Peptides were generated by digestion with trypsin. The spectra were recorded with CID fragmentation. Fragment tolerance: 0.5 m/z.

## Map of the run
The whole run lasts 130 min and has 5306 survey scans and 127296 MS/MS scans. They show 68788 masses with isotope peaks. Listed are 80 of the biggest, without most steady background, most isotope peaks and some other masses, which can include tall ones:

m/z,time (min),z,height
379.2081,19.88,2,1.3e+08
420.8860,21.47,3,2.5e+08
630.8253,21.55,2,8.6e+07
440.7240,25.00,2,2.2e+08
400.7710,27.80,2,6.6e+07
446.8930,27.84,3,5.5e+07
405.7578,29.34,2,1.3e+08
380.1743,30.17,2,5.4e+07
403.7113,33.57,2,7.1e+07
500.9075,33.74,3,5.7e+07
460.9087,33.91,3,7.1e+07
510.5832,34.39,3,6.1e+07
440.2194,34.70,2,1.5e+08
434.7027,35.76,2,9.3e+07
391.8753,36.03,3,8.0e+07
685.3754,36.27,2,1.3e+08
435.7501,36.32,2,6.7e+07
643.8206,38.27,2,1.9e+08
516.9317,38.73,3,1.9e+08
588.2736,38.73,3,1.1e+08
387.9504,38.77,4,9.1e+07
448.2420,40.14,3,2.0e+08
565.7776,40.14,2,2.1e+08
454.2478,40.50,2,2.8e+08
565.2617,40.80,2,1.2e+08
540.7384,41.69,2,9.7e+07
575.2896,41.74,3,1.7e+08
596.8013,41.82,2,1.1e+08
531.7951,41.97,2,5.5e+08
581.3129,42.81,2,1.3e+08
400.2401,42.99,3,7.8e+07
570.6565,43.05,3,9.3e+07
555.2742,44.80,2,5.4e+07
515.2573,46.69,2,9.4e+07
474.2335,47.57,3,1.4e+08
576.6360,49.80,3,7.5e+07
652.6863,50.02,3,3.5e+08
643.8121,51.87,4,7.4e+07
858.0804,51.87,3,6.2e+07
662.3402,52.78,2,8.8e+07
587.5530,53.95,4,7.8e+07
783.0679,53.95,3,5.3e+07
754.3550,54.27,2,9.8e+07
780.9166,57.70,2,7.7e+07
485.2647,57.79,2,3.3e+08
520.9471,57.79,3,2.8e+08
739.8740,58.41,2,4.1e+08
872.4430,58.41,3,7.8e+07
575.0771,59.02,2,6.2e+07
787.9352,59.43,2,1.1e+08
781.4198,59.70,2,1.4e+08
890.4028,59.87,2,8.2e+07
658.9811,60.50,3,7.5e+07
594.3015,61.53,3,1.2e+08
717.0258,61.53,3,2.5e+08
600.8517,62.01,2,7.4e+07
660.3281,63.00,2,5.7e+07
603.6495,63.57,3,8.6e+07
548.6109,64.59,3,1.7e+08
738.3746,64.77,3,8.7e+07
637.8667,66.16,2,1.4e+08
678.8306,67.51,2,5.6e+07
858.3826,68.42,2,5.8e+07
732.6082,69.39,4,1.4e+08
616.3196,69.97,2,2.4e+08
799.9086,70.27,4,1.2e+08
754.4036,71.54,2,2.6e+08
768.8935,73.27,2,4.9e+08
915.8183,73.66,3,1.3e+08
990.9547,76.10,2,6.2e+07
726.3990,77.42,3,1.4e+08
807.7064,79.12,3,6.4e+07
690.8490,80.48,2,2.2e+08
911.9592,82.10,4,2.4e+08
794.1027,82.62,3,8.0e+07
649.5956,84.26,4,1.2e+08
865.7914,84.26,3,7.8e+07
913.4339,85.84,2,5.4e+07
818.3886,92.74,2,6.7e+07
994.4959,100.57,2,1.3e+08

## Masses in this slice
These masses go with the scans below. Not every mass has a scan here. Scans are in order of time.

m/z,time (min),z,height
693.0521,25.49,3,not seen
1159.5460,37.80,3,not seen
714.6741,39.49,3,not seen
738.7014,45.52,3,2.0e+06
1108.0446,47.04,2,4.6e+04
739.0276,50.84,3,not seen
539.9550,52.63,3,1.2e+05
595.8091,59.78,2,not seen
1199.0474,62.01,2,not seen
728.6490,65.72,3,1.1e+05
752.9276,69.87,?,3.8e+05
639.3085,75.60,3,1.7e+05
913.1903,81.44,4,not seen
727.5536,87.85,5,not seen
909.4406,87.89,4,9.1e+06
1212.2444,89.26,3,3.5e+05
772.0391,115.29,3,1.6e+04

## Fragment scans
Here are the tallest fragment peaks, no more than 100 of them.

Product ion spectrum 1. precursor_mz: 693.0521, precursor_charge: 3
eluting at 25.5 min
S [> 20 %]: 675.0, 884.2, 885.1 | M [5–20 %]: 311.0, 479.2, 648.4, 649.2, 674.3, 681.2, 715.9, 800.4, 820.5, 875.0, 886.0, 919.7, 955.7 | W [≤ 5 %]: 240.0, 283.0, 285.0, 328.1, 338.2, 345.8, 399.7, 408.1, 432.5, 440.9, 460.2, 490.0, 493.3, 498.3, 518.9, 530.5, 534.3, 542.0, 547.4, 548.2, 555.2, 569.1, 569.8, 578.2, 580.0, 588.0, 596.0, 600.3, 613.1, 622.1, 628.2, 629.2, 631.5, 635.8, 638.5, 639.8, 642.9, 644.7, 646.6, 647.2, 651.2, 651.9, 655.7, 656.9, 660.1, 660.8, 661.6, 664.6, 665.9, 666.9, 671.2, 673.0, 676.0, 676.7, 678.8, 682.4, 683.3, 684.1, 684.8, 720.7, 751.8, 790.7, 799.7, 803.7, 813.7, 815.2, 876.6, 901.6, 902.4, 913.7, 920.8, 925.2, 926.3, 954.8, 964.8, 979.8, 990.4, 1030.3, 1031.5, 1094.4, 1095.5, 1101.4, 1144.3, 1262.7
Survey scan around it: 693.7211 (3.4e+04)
Fragment matches: b3 at 240.0 | b4 at 311.0 | b5 at 408.1 | b6 at 479.2 | b8-H2O at 629.2 | b8 at 647.2 | y16 2+ at 800.4 | y18-H2O 2+ at 875.0 | y18 2+ at 884.2 | y19 2+ at 919.7 | y10 at 1094.4 | y12 at 1262.7
Proposed sequence: PAAAPAPAPAPAPAPAKPKEEK (prob. 99%)

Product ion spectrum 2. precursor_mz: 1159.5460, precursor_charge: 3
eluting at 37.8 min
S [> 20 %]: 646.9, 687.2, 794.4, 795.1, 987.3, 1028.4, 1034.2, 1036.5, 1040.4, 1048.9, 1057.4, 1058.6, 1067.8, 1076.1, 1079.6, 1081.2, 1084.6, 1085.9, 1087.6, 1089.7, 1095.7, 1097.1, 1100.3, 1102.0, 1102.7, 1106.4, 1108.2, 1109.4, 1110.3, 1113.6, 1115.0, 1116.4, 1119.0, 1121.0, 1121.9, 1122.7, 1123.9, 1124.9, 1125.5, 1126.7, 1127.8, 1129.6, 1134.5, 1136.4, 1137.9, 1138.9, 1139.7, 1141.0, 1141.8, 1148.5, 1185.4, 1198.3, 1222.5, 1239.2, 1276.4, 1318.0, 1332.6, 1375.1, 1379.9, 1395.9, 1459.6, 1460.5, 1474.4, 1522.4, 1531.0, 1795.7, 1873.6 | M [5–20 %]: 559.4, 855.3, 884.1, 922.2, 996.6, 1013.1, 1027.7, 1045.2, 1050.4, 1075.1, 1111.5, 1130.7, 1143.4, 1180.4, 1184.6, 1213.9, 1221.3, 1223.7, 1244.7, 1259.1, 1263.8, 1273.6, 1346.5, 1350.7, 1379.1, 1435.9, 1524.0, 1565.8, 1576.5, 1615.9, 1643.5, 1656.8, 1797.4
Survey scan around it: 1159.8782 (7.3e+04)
Fragment matches: y4 at 559.4 | y5 at 687.2 | b23 2+ at 996.6 | y10 at 1113.6 | y21 2+ at 1121.0 | y11 at 1184.6 | b29-H2O 2+ at 1244.7 | b31 2+ at 1346.5 | b32 2+ at 1395.9 | b33 2+ at 1459.6 | b34 2+ at 1524.0 | y31 2+ at 1531.0 | b21 at 1795.7
Proposed sequence: GGTGGSPGSSSSSGSSREDSAPVTTVAAAGQVQQQQR (prob. 90%)

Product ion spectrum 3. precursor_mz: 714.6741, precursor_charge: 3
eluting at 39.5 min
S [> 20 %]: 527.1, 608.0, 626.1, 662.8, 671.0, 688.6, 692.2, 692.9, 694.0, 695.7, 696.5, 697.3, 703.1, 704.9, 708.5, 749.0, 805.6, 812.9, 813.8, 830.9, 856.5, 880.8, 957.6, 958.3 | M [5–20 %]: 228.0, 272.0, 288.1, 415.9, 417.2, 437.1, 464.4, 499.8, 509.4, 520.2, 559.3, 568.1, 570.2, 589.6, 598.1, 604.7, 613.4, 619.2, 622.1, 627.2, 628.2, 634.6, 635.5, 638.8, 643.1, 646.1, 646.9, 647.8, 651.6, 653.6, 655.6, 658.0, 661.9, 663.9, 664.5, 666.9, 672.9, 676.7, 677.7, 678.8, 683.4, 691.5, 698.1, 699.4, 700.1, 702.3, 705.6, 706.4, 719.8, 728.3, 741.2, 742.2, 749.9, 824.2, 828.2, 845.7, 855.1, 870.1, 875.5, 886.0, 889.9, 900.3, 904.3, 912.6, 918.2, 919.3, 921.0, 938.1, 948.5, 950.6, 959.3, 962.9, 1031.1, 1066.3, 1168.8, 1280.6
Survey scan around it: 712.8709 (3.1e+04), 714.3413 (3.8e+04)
Fragment matches: y2 at 288.1 | y3 at 417.2 | y11 2+ at 692.2 | y12 2+ at 749.0 | y14 2+ at 812.9 | y15 2+ at 856.5 | y17 2+ at 957.6
Proposed sequence: Q[Deamidated]VDSSGAIDTQQHEEVELR (prob. 70%); else QVDSSGAIDTQQHEEVELR at M+1 (prob. 20%)

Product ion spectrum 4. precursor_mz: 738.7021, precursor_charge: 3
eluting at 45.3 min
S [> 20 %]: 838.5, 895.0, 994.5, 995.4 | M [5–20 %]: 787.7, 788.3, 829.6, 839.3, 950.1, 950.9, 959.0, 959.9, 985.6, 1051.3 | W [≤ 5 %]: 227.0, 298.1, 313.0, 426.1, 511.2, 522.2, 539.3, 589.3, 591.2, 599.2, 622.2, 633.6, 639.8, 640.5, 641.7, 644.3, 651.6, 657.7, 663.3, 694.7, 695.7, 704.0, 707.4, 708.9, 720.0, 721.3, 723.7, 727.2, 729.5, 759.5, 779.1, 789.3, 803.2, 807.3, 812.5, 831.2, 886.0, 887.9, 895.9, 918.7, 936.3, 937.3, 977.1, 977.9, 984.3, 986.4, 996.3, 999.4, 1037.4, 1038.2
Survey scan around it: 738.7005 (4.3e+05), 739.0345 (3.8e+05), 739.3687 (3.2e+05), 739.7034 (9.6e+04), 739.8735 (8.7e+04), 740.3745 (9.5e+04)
Fragment matches: b2 at 227.0 | b4 at 426.1 | b5 at 539.3 | y5 at 591.2 | b6-H2O at 622.2 | y14 2+ at 788.3 | y7 at 807.3 | y15 2+ at 838.5 | y16-H2O 2+ at 886.0 | y16 2+ at 895.0 | y8 at 936.3 | y8 isotope at 937.3 | y17 2+ at 959.0 | y18-H2O 2+ at 985.6 | y18 2+ at 994.5 | y9 at 1037.4 | y9 isotope at 1038.2 | y19 2+ at 1051.3
Proposed sequence: ILAQITGTEHLTESENDNTK (prob. 99%)

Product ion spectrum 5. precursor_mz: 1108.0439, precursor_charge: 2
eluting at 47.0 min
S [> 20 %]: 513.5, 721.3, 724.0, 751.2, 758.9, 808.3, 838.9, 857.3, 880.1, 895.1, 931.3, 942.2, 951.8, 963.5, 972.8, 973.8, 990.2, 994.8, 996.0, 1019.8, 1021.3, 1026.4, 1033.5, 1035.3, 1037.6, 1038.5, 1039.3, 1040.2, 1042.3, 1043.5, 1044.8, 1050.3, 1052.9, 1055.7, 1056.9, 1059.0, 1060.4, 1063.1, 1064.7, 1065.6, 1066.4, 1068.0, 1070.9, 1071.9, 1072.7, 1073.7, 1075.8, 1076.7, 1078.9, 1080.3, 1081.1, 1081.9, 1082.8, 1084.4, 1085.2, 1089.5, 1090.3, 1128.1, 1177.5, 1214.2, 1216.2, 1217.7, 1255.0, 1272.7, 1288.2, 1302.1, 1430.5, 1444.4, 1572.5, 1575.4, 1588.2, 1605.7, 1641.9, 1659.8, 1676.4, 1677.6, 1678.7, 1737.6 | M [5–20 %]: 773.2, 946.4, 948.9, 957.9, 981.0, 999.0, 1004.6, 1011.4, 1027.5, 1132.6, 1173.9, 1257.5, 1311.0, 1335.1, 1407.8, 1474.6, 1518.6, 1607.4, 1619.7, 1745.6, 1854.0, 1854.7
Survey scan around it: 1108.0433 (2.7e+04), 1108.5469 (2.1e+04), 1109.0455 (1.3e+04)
Fragment matches: y6 at 721.3 | y7 at 808.3 | y15 2+ at 838.9 | y9 at 1038.5 | b10 at 1064.7 | b11 at 1177.5 | b13 at 1407.8 | y13 at 1518.6 | y15 at 1676.4 | y15 isotope at 1677.6 | b17 at 1854.0
Proposed sequence: ILAQITGTEHLTESEN[Deamidated]DNTK (prob. 60%); else ILAQITGTEHLTESENDN[Deamidated]TK (prob. 30%)
Same sequence; the site is what is uncertain.

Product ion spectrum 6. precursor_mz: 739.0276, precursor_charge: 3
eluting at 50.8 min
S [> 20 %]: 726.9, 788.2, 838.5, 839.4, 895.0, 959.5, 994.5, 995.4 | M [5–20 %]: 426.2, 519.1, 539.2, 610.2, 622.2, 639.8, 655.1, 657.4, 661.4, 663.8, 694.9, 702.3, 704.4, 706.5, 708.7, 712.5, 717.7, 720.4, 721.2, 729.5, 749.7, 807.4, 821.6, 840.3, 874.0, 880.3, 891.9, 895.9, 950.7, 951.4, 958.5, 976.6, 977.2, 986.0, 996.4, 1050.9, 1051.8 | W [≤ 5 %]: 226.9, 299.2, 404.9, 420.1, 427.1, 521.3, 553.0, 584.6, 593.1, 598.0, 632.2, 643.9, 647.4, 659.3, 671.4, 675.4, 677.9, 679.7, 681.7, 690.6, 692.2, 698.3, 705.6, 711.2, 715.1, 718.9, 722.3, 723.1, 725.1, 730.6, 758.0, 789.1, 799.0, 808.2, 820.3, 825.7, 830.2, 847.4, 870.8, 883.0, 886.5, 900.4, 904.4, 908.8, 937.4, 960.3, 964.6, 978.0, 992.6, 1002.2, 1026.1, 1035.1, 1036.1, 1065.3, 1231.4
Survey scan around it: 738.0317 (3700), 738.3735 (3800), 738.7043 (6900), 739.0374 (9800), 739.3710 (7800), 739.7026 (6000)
Fragment matches: b4 at 426.2 | b5 at 539.2 | y6 at 720.4 | y14 2+ at 788.2 | y7 at 807.4 | y15 2+ at 838.5 | y16 2+ at 895.0 | y18 2+ at 994.5 | y19 2+ at 1050.9
Proposed sequence: ILAQITGTEHLTESENDNTK at M+1 (prob. 35%); else ILAQITGTEHLTESEN[Deamidated]DNTK (prob. 25%); else ILAQITGTEHLTESENDN[Deamidated]TK (prob. 20%); else ILAQ[Deamidated]ITGTEHLTESENDNTK (prob. 5%)

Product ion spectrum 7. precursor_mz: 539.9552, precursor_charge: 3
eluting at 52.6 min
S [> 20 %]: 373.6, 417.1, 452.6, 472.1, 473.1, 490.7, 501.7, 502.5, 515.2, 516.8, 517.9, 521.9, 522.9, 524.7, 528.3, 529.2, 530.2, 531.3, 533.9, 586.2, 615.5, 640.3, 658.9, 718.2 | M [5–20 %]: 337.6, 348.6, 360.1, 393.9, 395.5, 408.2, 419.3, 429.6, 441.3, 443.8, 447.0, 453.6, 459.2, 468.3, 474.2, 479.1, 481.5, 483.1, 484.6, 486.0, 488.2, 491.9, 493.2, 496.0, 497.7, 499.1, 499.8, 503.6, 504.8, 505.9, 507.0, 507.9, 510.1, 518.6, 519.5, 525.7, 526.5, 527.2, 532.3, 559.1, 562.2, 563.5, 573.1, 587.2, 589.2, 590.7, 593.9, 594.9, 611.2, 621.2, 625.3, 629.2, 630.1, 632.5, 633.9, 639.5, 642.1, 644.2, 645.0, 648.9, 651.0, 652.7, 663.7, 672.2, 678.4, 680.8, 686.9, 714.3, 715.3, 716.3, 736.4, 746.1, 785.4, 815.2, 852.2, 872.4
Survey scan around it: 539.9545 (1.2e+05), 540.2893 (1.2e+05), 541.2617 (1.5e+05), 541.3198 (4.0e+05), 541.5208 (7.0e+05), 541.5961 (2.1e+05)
Fragment matches: b8 2+ at 452.6 | y4 at 473.1 | y4 isotope at 474.2 | y13 3+ at 501.7 | b9 2+ at 516.8 | y10 2+ at 521.9 | parent-H2O 3+ at 533.9 | y5 at 586.2 | y5 isotope at 587.2 | y12 2+ at 658.9 | b12 2+ at 686.9 | y6 at 714.3 | b13 2+ at 736.4 | y7 at 785.4 | y8 at 872.4
Proposed sequence: N[Deamidated]WHHGLSAQILNVK (prob. 95%)

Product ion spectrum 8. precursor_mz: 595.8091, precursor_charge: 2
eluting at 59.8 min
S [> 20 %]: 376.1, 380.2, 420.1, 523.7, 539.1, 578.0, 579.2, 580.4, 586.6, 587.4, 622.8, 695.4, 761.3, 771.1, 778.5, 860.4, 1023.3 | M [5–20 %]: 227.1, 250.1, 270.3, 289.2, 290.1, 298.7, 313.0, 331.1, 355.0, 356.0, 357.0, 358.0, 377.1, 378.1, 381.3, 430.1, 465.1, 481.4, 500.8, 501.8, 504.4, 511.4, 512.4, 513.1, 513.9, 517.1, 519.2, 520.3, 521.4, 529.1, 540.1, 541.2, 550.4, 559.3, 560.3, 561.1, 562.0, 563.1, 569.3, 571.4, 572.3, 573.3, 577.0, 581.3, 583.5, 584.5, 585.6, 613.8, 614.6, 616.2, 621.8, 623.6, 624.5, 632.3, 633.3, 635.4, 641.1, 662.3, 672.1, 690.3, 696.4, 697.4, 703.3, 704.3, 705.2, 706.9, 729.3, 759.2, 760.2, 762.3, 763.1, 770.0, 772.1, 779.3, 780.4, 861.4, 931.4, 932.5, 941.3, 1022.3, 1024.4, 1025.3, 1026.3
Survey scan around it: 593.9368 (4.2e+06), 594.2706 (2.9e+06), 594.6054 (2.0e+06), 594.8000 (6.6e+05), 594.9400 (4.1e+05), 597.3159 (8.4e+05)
Fragment matches: y2 at 250.1 | b4-H2O at 313.0 | b4 at 331.1 | y4 at 420.1 | b5 at 430.1 | y5 at 519.2 | parent-H2O 2+ at 586.6 | y6 at 632.3 | y6 isotope at 633.3 | b7 at 672.1 | y7 at 761.3 | y7 isotope at 762.3 | y8 at 860.4 | y8 isotope at 861.4 | y9 at 931.4 | y9 isotope at 932.5 | b10 at 941.3
Proposed sequence: DGSAVEIVGLCK (prob. 99%)

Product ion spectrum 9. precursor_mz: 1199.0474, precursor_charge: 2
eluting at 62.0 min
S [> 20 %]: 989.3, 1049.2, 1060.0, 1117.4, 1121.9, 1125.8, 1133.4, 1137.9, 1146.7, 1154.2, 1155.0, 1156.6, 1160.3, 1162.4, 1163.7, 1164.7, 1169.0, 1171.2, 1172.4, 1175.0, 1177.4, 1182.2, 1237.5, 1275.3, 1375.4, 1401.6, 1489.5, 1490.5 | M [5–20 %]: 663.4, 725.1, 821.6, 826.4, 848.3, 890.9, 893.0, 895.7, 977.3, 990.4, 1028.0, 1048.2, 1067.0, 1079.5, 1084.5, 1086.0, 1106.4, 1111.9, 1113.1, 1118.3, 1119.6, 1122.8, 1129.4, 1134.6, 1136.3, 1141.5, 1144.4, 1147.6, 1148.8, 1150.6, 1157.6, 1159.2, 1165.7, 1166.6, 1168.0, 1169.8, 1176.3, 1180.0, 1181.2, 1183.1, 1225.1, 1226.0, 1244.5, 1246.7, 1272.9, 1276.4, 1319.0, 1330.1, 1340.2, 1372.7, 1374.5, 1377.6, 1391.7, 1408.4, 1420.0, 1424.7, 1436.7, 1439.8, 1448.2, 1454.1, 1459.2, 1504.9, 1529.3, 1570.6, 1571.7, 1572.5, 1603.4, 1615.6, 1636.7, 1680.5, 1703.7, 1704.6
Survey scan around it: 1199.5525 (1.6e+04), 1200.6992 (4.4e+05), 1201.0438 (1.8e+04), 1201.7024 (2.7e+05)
Fragment matches: y7 at 826.4 | y8 at 989.3 | y8 isotope at 990.4 | y10 at 1117.4 | y10 isotope at 1118.3 | y13 at 1374.5 | b15 at 1408.4 | y14 at 1489.5 | b16 at 1571.7 | y16 at 1703.7
Proposed sequence: GEASDYATLDVTGGAYTTYASQR (prob. 90%)

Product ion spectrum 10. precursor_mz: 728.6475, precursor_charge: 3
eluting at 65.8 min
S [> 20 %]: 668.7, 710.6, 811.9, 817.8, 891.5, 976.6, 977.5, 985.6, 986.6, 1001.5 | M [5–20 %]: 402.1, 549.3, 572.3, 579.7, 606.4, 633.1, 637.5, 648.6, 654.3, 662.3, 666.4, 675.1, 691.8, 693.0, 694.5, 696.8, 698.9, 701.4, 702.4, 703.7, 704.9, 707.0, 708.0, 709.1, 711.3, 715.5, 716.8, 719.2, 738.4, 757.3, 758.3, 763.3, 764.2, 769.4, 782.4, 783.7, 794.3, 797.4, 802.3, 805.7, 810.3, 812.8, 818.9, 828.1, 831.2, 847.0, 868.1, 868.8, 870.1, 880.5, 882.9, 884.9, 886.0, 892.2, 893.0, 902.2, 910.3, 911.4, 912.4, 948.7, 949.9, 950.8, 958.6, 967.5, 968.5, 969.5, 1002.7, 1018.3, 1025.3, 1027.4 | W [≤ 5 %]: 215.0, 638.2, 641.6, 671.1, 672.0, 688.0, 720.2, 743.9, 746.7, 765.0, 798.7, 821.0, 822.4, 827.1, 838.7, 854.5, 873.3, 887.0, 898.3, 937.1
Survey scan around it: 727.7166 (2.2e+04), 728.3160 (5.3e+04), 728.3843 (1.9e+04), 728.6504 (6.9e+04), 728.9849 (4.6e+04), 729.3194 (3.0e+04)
Fragment matches: b4 at 402.1 | b5 at 549.3 | b12 2+ at 637.5 | y5 at 666.4 | y11-H2O 2+ at 694.5 | y11 2+ at 703.7 | y18 3+ at 704.9 | y6 at 763.3 | y13 2+ at 782.4 | y14 2+ at 817.8 | y15 2+ at 891.5 | y7 at 910.3 | y7 isotope at 911.4 | y17 2+ at 976.6 | b18 2+ at 1001.5
Proposed sequence: AC[Carbamidomethyl]GLFAASHNEDFPFHAEY at M+1 (prob. 90%)

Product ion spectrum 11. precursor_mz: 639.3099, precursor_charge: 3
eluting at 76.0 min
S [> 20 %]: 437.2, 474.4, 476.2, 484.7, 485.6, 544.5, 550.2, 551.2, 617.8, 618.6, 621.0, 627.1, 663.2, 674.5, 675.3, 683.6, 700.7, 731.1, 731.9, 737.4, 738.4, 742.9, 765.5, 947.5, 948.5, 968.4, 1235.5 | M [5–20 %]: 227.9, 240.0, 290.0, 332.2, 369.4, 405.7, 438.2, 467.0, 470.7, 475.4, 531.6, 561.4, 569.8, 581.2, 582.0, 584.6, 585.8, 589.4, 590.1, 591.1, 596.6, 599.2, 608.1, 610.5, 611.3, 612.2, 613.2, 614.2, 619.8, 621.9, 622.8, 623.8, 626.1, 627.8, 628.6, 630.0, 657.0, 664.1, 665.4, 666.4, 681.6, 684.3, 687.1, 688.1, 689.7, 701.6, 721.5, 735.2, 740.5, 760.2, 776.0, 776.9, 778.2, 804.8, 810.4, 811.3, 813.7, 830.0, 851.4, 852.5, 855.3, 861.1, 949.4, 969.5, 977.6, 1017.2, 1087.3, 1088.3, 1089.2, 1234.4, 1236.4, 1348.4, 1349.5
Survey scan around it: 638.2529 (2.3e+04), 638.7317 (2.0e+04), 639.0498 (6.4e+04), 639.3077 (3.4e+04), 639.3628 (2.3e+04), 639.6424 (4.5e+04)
Fragment matches: b2-H2O at 240.0 | y2 at 290.0 | y5 2+ at 332.2 | y6 2+ at 405.7 | y3 at 437.2 | y3 isotope at 438.2 | y4 at 550.2 | y4 isotope at 551.2 | y9 2+ at 569.8 | b5-H2O at 613.2 | b10 2+ at 627.1 | y5 at 663.2 | y5 isotope at 664.1 | b11 2+ at 683.6 | y11 2+ at 700.7 | b12 2+ at 740.5 | b6-H2O at 760.2 | y12 2+ at 765.5 | b6 at 778.2 | b13-H2O 2+ at 804.8 | y6 at 810.4 | b13 2+ at 813.7 | y13 2+ at 830.0 | b9-H2O at 1088.3 | b10-H2O at 1235.5
Proposed sequence: EQQ[Deamidated]EDFKEAFLLFDR (prob. 90%)

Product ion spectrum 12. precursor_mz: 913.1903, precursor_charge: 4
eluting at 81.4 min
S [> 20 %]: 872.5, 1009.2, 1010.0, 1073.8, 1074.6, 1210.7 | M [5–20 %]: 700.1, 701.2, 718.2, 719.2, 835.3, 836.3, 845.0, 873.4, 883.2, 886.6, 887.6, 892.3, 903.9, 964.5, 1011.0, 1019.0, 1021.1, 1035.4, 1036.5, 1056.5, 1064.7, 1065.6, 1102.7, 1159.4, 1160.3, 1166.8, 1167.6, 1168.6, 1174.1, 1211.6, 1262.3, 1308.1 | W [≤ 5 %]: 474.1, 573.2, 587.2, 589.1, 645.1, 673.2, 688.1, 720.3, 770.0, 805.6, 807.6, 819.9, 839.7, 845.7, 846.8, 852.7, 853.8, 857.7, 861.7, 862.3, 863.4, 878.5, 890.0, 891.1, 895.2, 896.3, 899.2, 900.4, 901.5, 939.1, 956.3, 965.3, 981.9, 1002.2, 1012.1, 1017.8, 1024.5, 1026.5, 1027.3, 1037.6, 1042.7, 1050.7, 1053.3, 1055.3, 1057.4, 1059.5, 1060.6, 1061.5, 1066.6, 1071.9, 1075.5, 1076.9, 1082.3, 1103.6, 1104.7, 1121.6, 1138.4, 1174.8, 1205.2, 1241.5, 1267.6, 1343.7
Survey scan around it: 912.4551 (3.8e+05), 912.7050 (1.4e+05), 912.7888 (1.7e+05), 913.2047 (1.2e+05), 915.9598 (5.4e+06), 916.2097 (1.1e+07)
Fragment matches: y23 3+ at 872.5 | y8 or y17 2+ at 964.5 | y18 2+ at 1021.1 | b8 at 1035.4 | y19 2+ at 1056.5 | b30 3+ at 1159.4 | y10-NH3 at 1167.6 | y10-NH3 isotope at 1168.6
Proposed sequence: KIEFEQFLPM[Oxidation]MQAISNNKDQGGYEDFVEGLR (prob. 50%); else KIEFEQFLPMM[Oxidation]QAISNNKDQGGYEDFVEGLR (prob. 45%)
Same sequence; the site is what is uncertain.

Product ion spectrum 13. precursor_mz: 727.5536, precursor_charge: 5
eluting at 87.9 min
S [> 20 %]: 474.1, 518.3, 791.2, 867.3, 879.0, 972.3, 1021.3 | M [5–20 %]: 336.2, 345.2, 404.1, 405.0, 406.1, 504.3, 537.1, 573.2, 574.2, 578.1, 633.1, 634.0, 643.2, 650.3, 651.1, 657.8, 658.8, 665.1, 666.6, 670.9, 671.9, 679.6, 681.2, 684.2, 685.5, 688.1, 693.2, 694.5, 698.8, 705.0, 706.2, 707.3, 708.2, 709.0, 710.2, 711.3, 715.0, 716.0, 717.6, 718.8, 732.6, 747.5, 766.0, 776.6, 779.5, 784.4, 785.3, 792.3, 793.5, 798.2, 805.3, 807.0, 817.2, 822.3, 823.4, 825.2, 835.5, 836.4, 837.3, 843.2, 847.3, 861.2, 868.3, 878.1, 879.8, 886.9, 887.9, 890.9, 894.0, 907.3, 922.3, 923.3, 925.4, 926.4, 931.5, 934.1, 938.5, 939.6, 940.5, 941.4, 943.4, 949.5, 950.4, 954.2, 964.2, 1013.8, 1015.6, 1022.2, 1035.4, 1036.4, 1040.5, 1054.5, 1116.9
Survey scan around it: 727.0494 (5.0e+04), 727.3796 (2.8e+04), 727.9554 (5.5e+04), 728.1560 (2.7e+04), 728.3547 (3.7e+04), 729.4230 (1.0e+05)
Fragment matches: y3 at 345.2 | y4 at 474.1 | b4 or b8 2+ at 518.3 | y5 at 573.2 | y21 3+ at 791.2 | y14 2+ at 807.0 | y23 3+ at 867.3 | b7 at 922.3 | b7 isotope at 923.3 | y17 2+ or y8 at 964.2 | b25 3+ at 972.3 | y18 2+ or b26 3+ at 1021.3 | b8 at 1035.4 | b8 isotope at 1036.4
Proposed sequence: KIEFEQFLPMMQAISNNKDQGGYEDFVEGLR (prob. 99%)

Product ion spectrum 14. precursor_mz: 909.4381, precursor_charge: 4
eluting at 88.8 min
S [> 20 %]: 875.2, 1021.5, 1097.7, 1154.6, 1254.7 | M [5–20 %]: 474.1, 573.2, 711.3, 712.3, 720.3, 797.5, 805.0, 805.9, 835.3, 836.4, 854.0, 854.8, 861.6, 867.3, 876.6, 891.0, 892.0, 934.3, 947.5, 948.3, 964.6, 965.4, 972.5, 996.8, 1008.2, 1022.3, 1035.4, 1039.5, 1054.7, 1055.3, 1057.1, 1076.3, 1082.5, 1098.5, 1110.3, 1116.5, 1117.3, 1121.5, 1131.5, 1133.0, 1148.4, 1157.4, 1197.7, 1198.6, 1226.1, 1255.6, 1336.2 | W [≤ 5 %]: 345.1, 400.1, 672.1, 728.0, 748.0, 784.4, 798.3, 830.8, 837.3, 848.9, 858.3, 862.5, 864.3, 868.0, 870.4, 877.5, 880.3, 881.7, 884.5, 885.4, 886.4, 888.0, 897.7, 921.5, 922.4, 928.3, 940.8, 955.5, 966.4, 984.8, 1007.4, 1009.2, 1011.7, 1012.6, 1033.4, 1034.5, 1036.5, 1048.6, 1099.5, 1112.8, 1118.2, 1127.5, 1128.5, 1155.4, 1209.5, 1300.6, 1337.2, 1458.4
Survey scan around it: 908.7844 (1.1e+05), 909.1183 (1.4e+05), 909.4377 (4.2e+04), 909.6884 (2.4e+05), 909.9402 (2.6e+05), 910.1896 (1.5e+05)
Fragment matches: y3 at 345.1 | y4 at 474.1 | y5 at 573.2 | y6 at 720.3 | b13 2+ at 797.5 | y7 at 835.3 | y7 isotope at 836.4 | y15 2+ at 864.3 | y16 2+ at 921.5 | b7 at 922.4 | y8 at 964.6 | y8 isotope at 965.4 | b25 3+ at 972.5 | y26 3+ at 996.8 | y18 2+ or b26 3+ at 1021.5 | b8 at 1035.4 | b8 isotope at 1036.5 | y19 2+ at 1057.1 | b28 3+ at 1097.7 | b29 3+ at 1116.5 | y9 at 1127.5 | y9 isotope at 1128.5 | b30 3+ at 1154.6 | b22 2+ at 1254.7 | y23 2+ at 1300.6
Proposed sequence: KIEFEQFLPMMQAISNN[Deamidated]KDQGGYEDFVEGLR (prob. 45%); else KIEFEQFLPMMQAISNNKDQ[Deamidated]GGYEDFVEGLR (prob. 25%); else KIEFEQFLPMMQAISN[Deamidated]NKDQGGYEDFVEGLR (prob. 25%)
Same sequence; the site is what is uncertain.

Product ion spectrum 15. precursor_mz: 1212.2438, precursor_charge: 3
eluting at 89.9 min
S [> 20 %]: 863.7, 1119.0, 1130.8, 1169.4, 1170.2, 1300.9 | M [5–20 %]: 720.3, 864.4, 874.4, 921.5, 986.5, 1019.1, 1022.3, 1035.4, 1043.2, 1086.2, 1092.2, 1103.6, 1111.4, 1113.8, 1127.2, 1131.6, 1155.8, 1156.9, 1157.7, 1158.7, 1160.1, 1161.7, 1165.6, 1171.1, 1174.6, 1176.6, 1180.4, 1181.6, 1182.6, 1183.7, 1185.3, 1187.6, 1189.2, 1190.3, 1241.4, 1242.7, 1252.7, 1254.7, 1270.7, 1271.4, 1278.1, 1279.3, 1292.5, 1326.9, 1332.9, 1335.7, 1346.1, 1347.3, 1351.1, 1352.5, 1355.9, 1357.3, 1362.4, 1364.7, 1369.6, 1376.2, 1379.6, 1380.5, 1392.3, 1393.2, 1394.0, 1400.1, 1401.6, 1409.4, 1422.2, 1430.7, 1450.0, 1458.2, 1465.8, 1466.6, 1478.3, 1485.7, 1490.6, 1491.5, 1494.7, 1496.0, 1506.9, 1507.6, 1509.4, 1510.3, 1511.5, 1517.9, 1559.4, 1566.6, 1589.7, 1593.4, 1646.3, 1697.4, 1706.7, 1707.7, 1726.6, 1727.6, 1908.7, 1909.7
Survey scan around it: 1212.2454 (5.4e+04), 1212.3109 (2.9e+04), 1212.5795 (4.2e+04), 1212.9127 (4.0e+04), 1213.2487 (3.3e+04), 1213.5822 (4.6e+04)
Fragment matches: y6 at 720.3 | y15 2+ at 863.7 | y16 2+ at 921.5 | b8 at 1035.4 | y30 3+ at 1169.4 | y11 at 1241.4 | b22 2+ at 1254.7 | y23 2+ at 1300.9 | y12-NH3 at 1352.5 | y24 2+ at 1357.3 | y12 at 1369.6 | y25 2+ at 1430.7 | b25 2+ at 1458.2 | y26 2+ at 1494.7 | y27 2+ at 1559.4 | b13 at 1593.4 | y29 2+ at 1697.4 | b14 at 1706.7 | b14 isotope at 1707.7 | y15 at 1726.6 | y15 isotope at 1727.6 | b16 at 1908.7
Proposed sequence: KIEFEQFLPMMQAISN[Deamidated]NKDQGGYEDFVEGLR (prob. 45%); else KIEFEQFLPMMQAISNN[Deamidated]KDQGGYEDFVEGLR (prob. 25%); else KIEFEQFLPMMQAISNNKDQ[Deamidated]GGYEDFVEGLR (prob. 10%)
Same sequence; the site is what is uncertain.

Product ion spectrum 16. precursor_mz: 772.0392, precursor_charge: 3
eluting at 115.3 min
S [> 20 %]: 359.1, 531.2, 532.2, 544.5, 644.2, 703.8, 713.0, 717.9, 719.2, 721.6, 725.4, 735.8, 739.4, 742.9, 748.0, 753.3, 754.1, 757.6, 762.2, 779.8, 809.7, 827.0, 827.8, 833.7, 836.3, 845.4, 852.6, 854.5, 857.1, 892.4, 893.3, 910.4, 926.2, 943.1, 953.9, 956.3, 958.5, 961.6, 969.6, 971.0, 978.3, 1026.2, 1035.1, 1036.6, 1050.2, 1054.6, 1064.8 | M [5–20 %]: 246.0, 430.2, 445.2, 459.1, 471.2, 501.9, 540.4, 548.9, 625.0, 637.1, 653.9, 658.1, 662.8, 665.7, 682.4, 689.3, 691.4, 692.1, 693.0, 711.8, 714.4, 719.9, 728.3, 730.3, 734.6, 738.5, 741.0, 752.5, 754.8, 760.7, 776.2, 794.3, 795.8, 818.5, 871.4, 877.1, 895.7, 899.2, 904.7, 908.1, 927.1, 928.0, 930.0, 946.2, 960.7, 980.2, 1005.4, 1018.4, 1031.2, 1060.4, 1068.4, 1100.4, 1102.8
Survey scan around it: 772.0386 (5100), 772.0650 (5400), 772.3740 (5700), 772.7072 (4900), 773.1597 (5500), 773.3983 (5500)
Fragment matches: y2 at 246.0 | y3 at 359.1 | y4 at 430.2 | y5 at 531.2 | y6 at 644.2 | b13 2+ at 735.8 | y7 at 757.6 | b8-H2O at 871.4 | b16 2+ at 892.4 | b17 2+ at 943.1 | y17 2+ at 960.7 | b9-H2O or y10 at 1018.4 | b19 2+ at 1035.1 | b9 at 1036.6
Proposed sequence: LGSHTMDFFEMCASLITALAR (prob. 99%)

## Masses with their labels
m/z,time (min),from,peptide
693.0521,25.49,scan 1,PAAAPAPAPAPAPAPAKPKEEK
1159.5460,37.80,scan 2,GGTGGSPGSSSSSGSSREDSAPVTTVAAAGQVQQQQR
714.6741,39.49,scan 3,Q[Deamidated]VDSSGAIDTQQHEEVELR (modification uncertain)
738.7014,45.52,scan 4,ILAQITGTEHLTESENDNTK
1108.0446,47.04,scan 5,ILAQITGTEHLTESEN[Deamidated]DNTK (site uncertain)
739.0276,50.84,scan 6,ILAQITGTEHLTESENDNTK at M+1 (modification uncertain)
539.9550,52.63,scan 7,N[Deamidated]WHHGLSAQILNVK
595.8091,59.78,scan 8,DGSAVEIVGLCK
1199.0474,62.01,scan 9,GEASDYATLDVTGGAYTTYASQR
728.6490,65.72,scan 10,AC[Carbamidomethyl]GLFAASHNEDFPFHAEY at M+1
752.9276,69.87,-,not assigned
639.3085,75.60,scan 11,EQQ[Deamidated]EDFKEAFLLFDR
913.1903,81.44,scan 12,KIEFEQFLPM[Oxidation]MQAISNNKDQGGYEDFVEGLR (site uncertain)
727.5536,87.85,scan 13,KIEFEQFLPMMQAISNNKDQGGYEDFVEGLR
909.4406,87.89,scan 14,KIEFEQFLPMMQAISNN[Deamidated]KDQGGYEDFVEGLR (site uncertain)
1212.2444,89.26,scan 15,KIEFEQFLPMMQAISN[Deamidated]NKDQGGYEDFVEGLR (site uncertain)
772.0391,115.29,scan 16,LGSHTMDFFEMCASLITALAR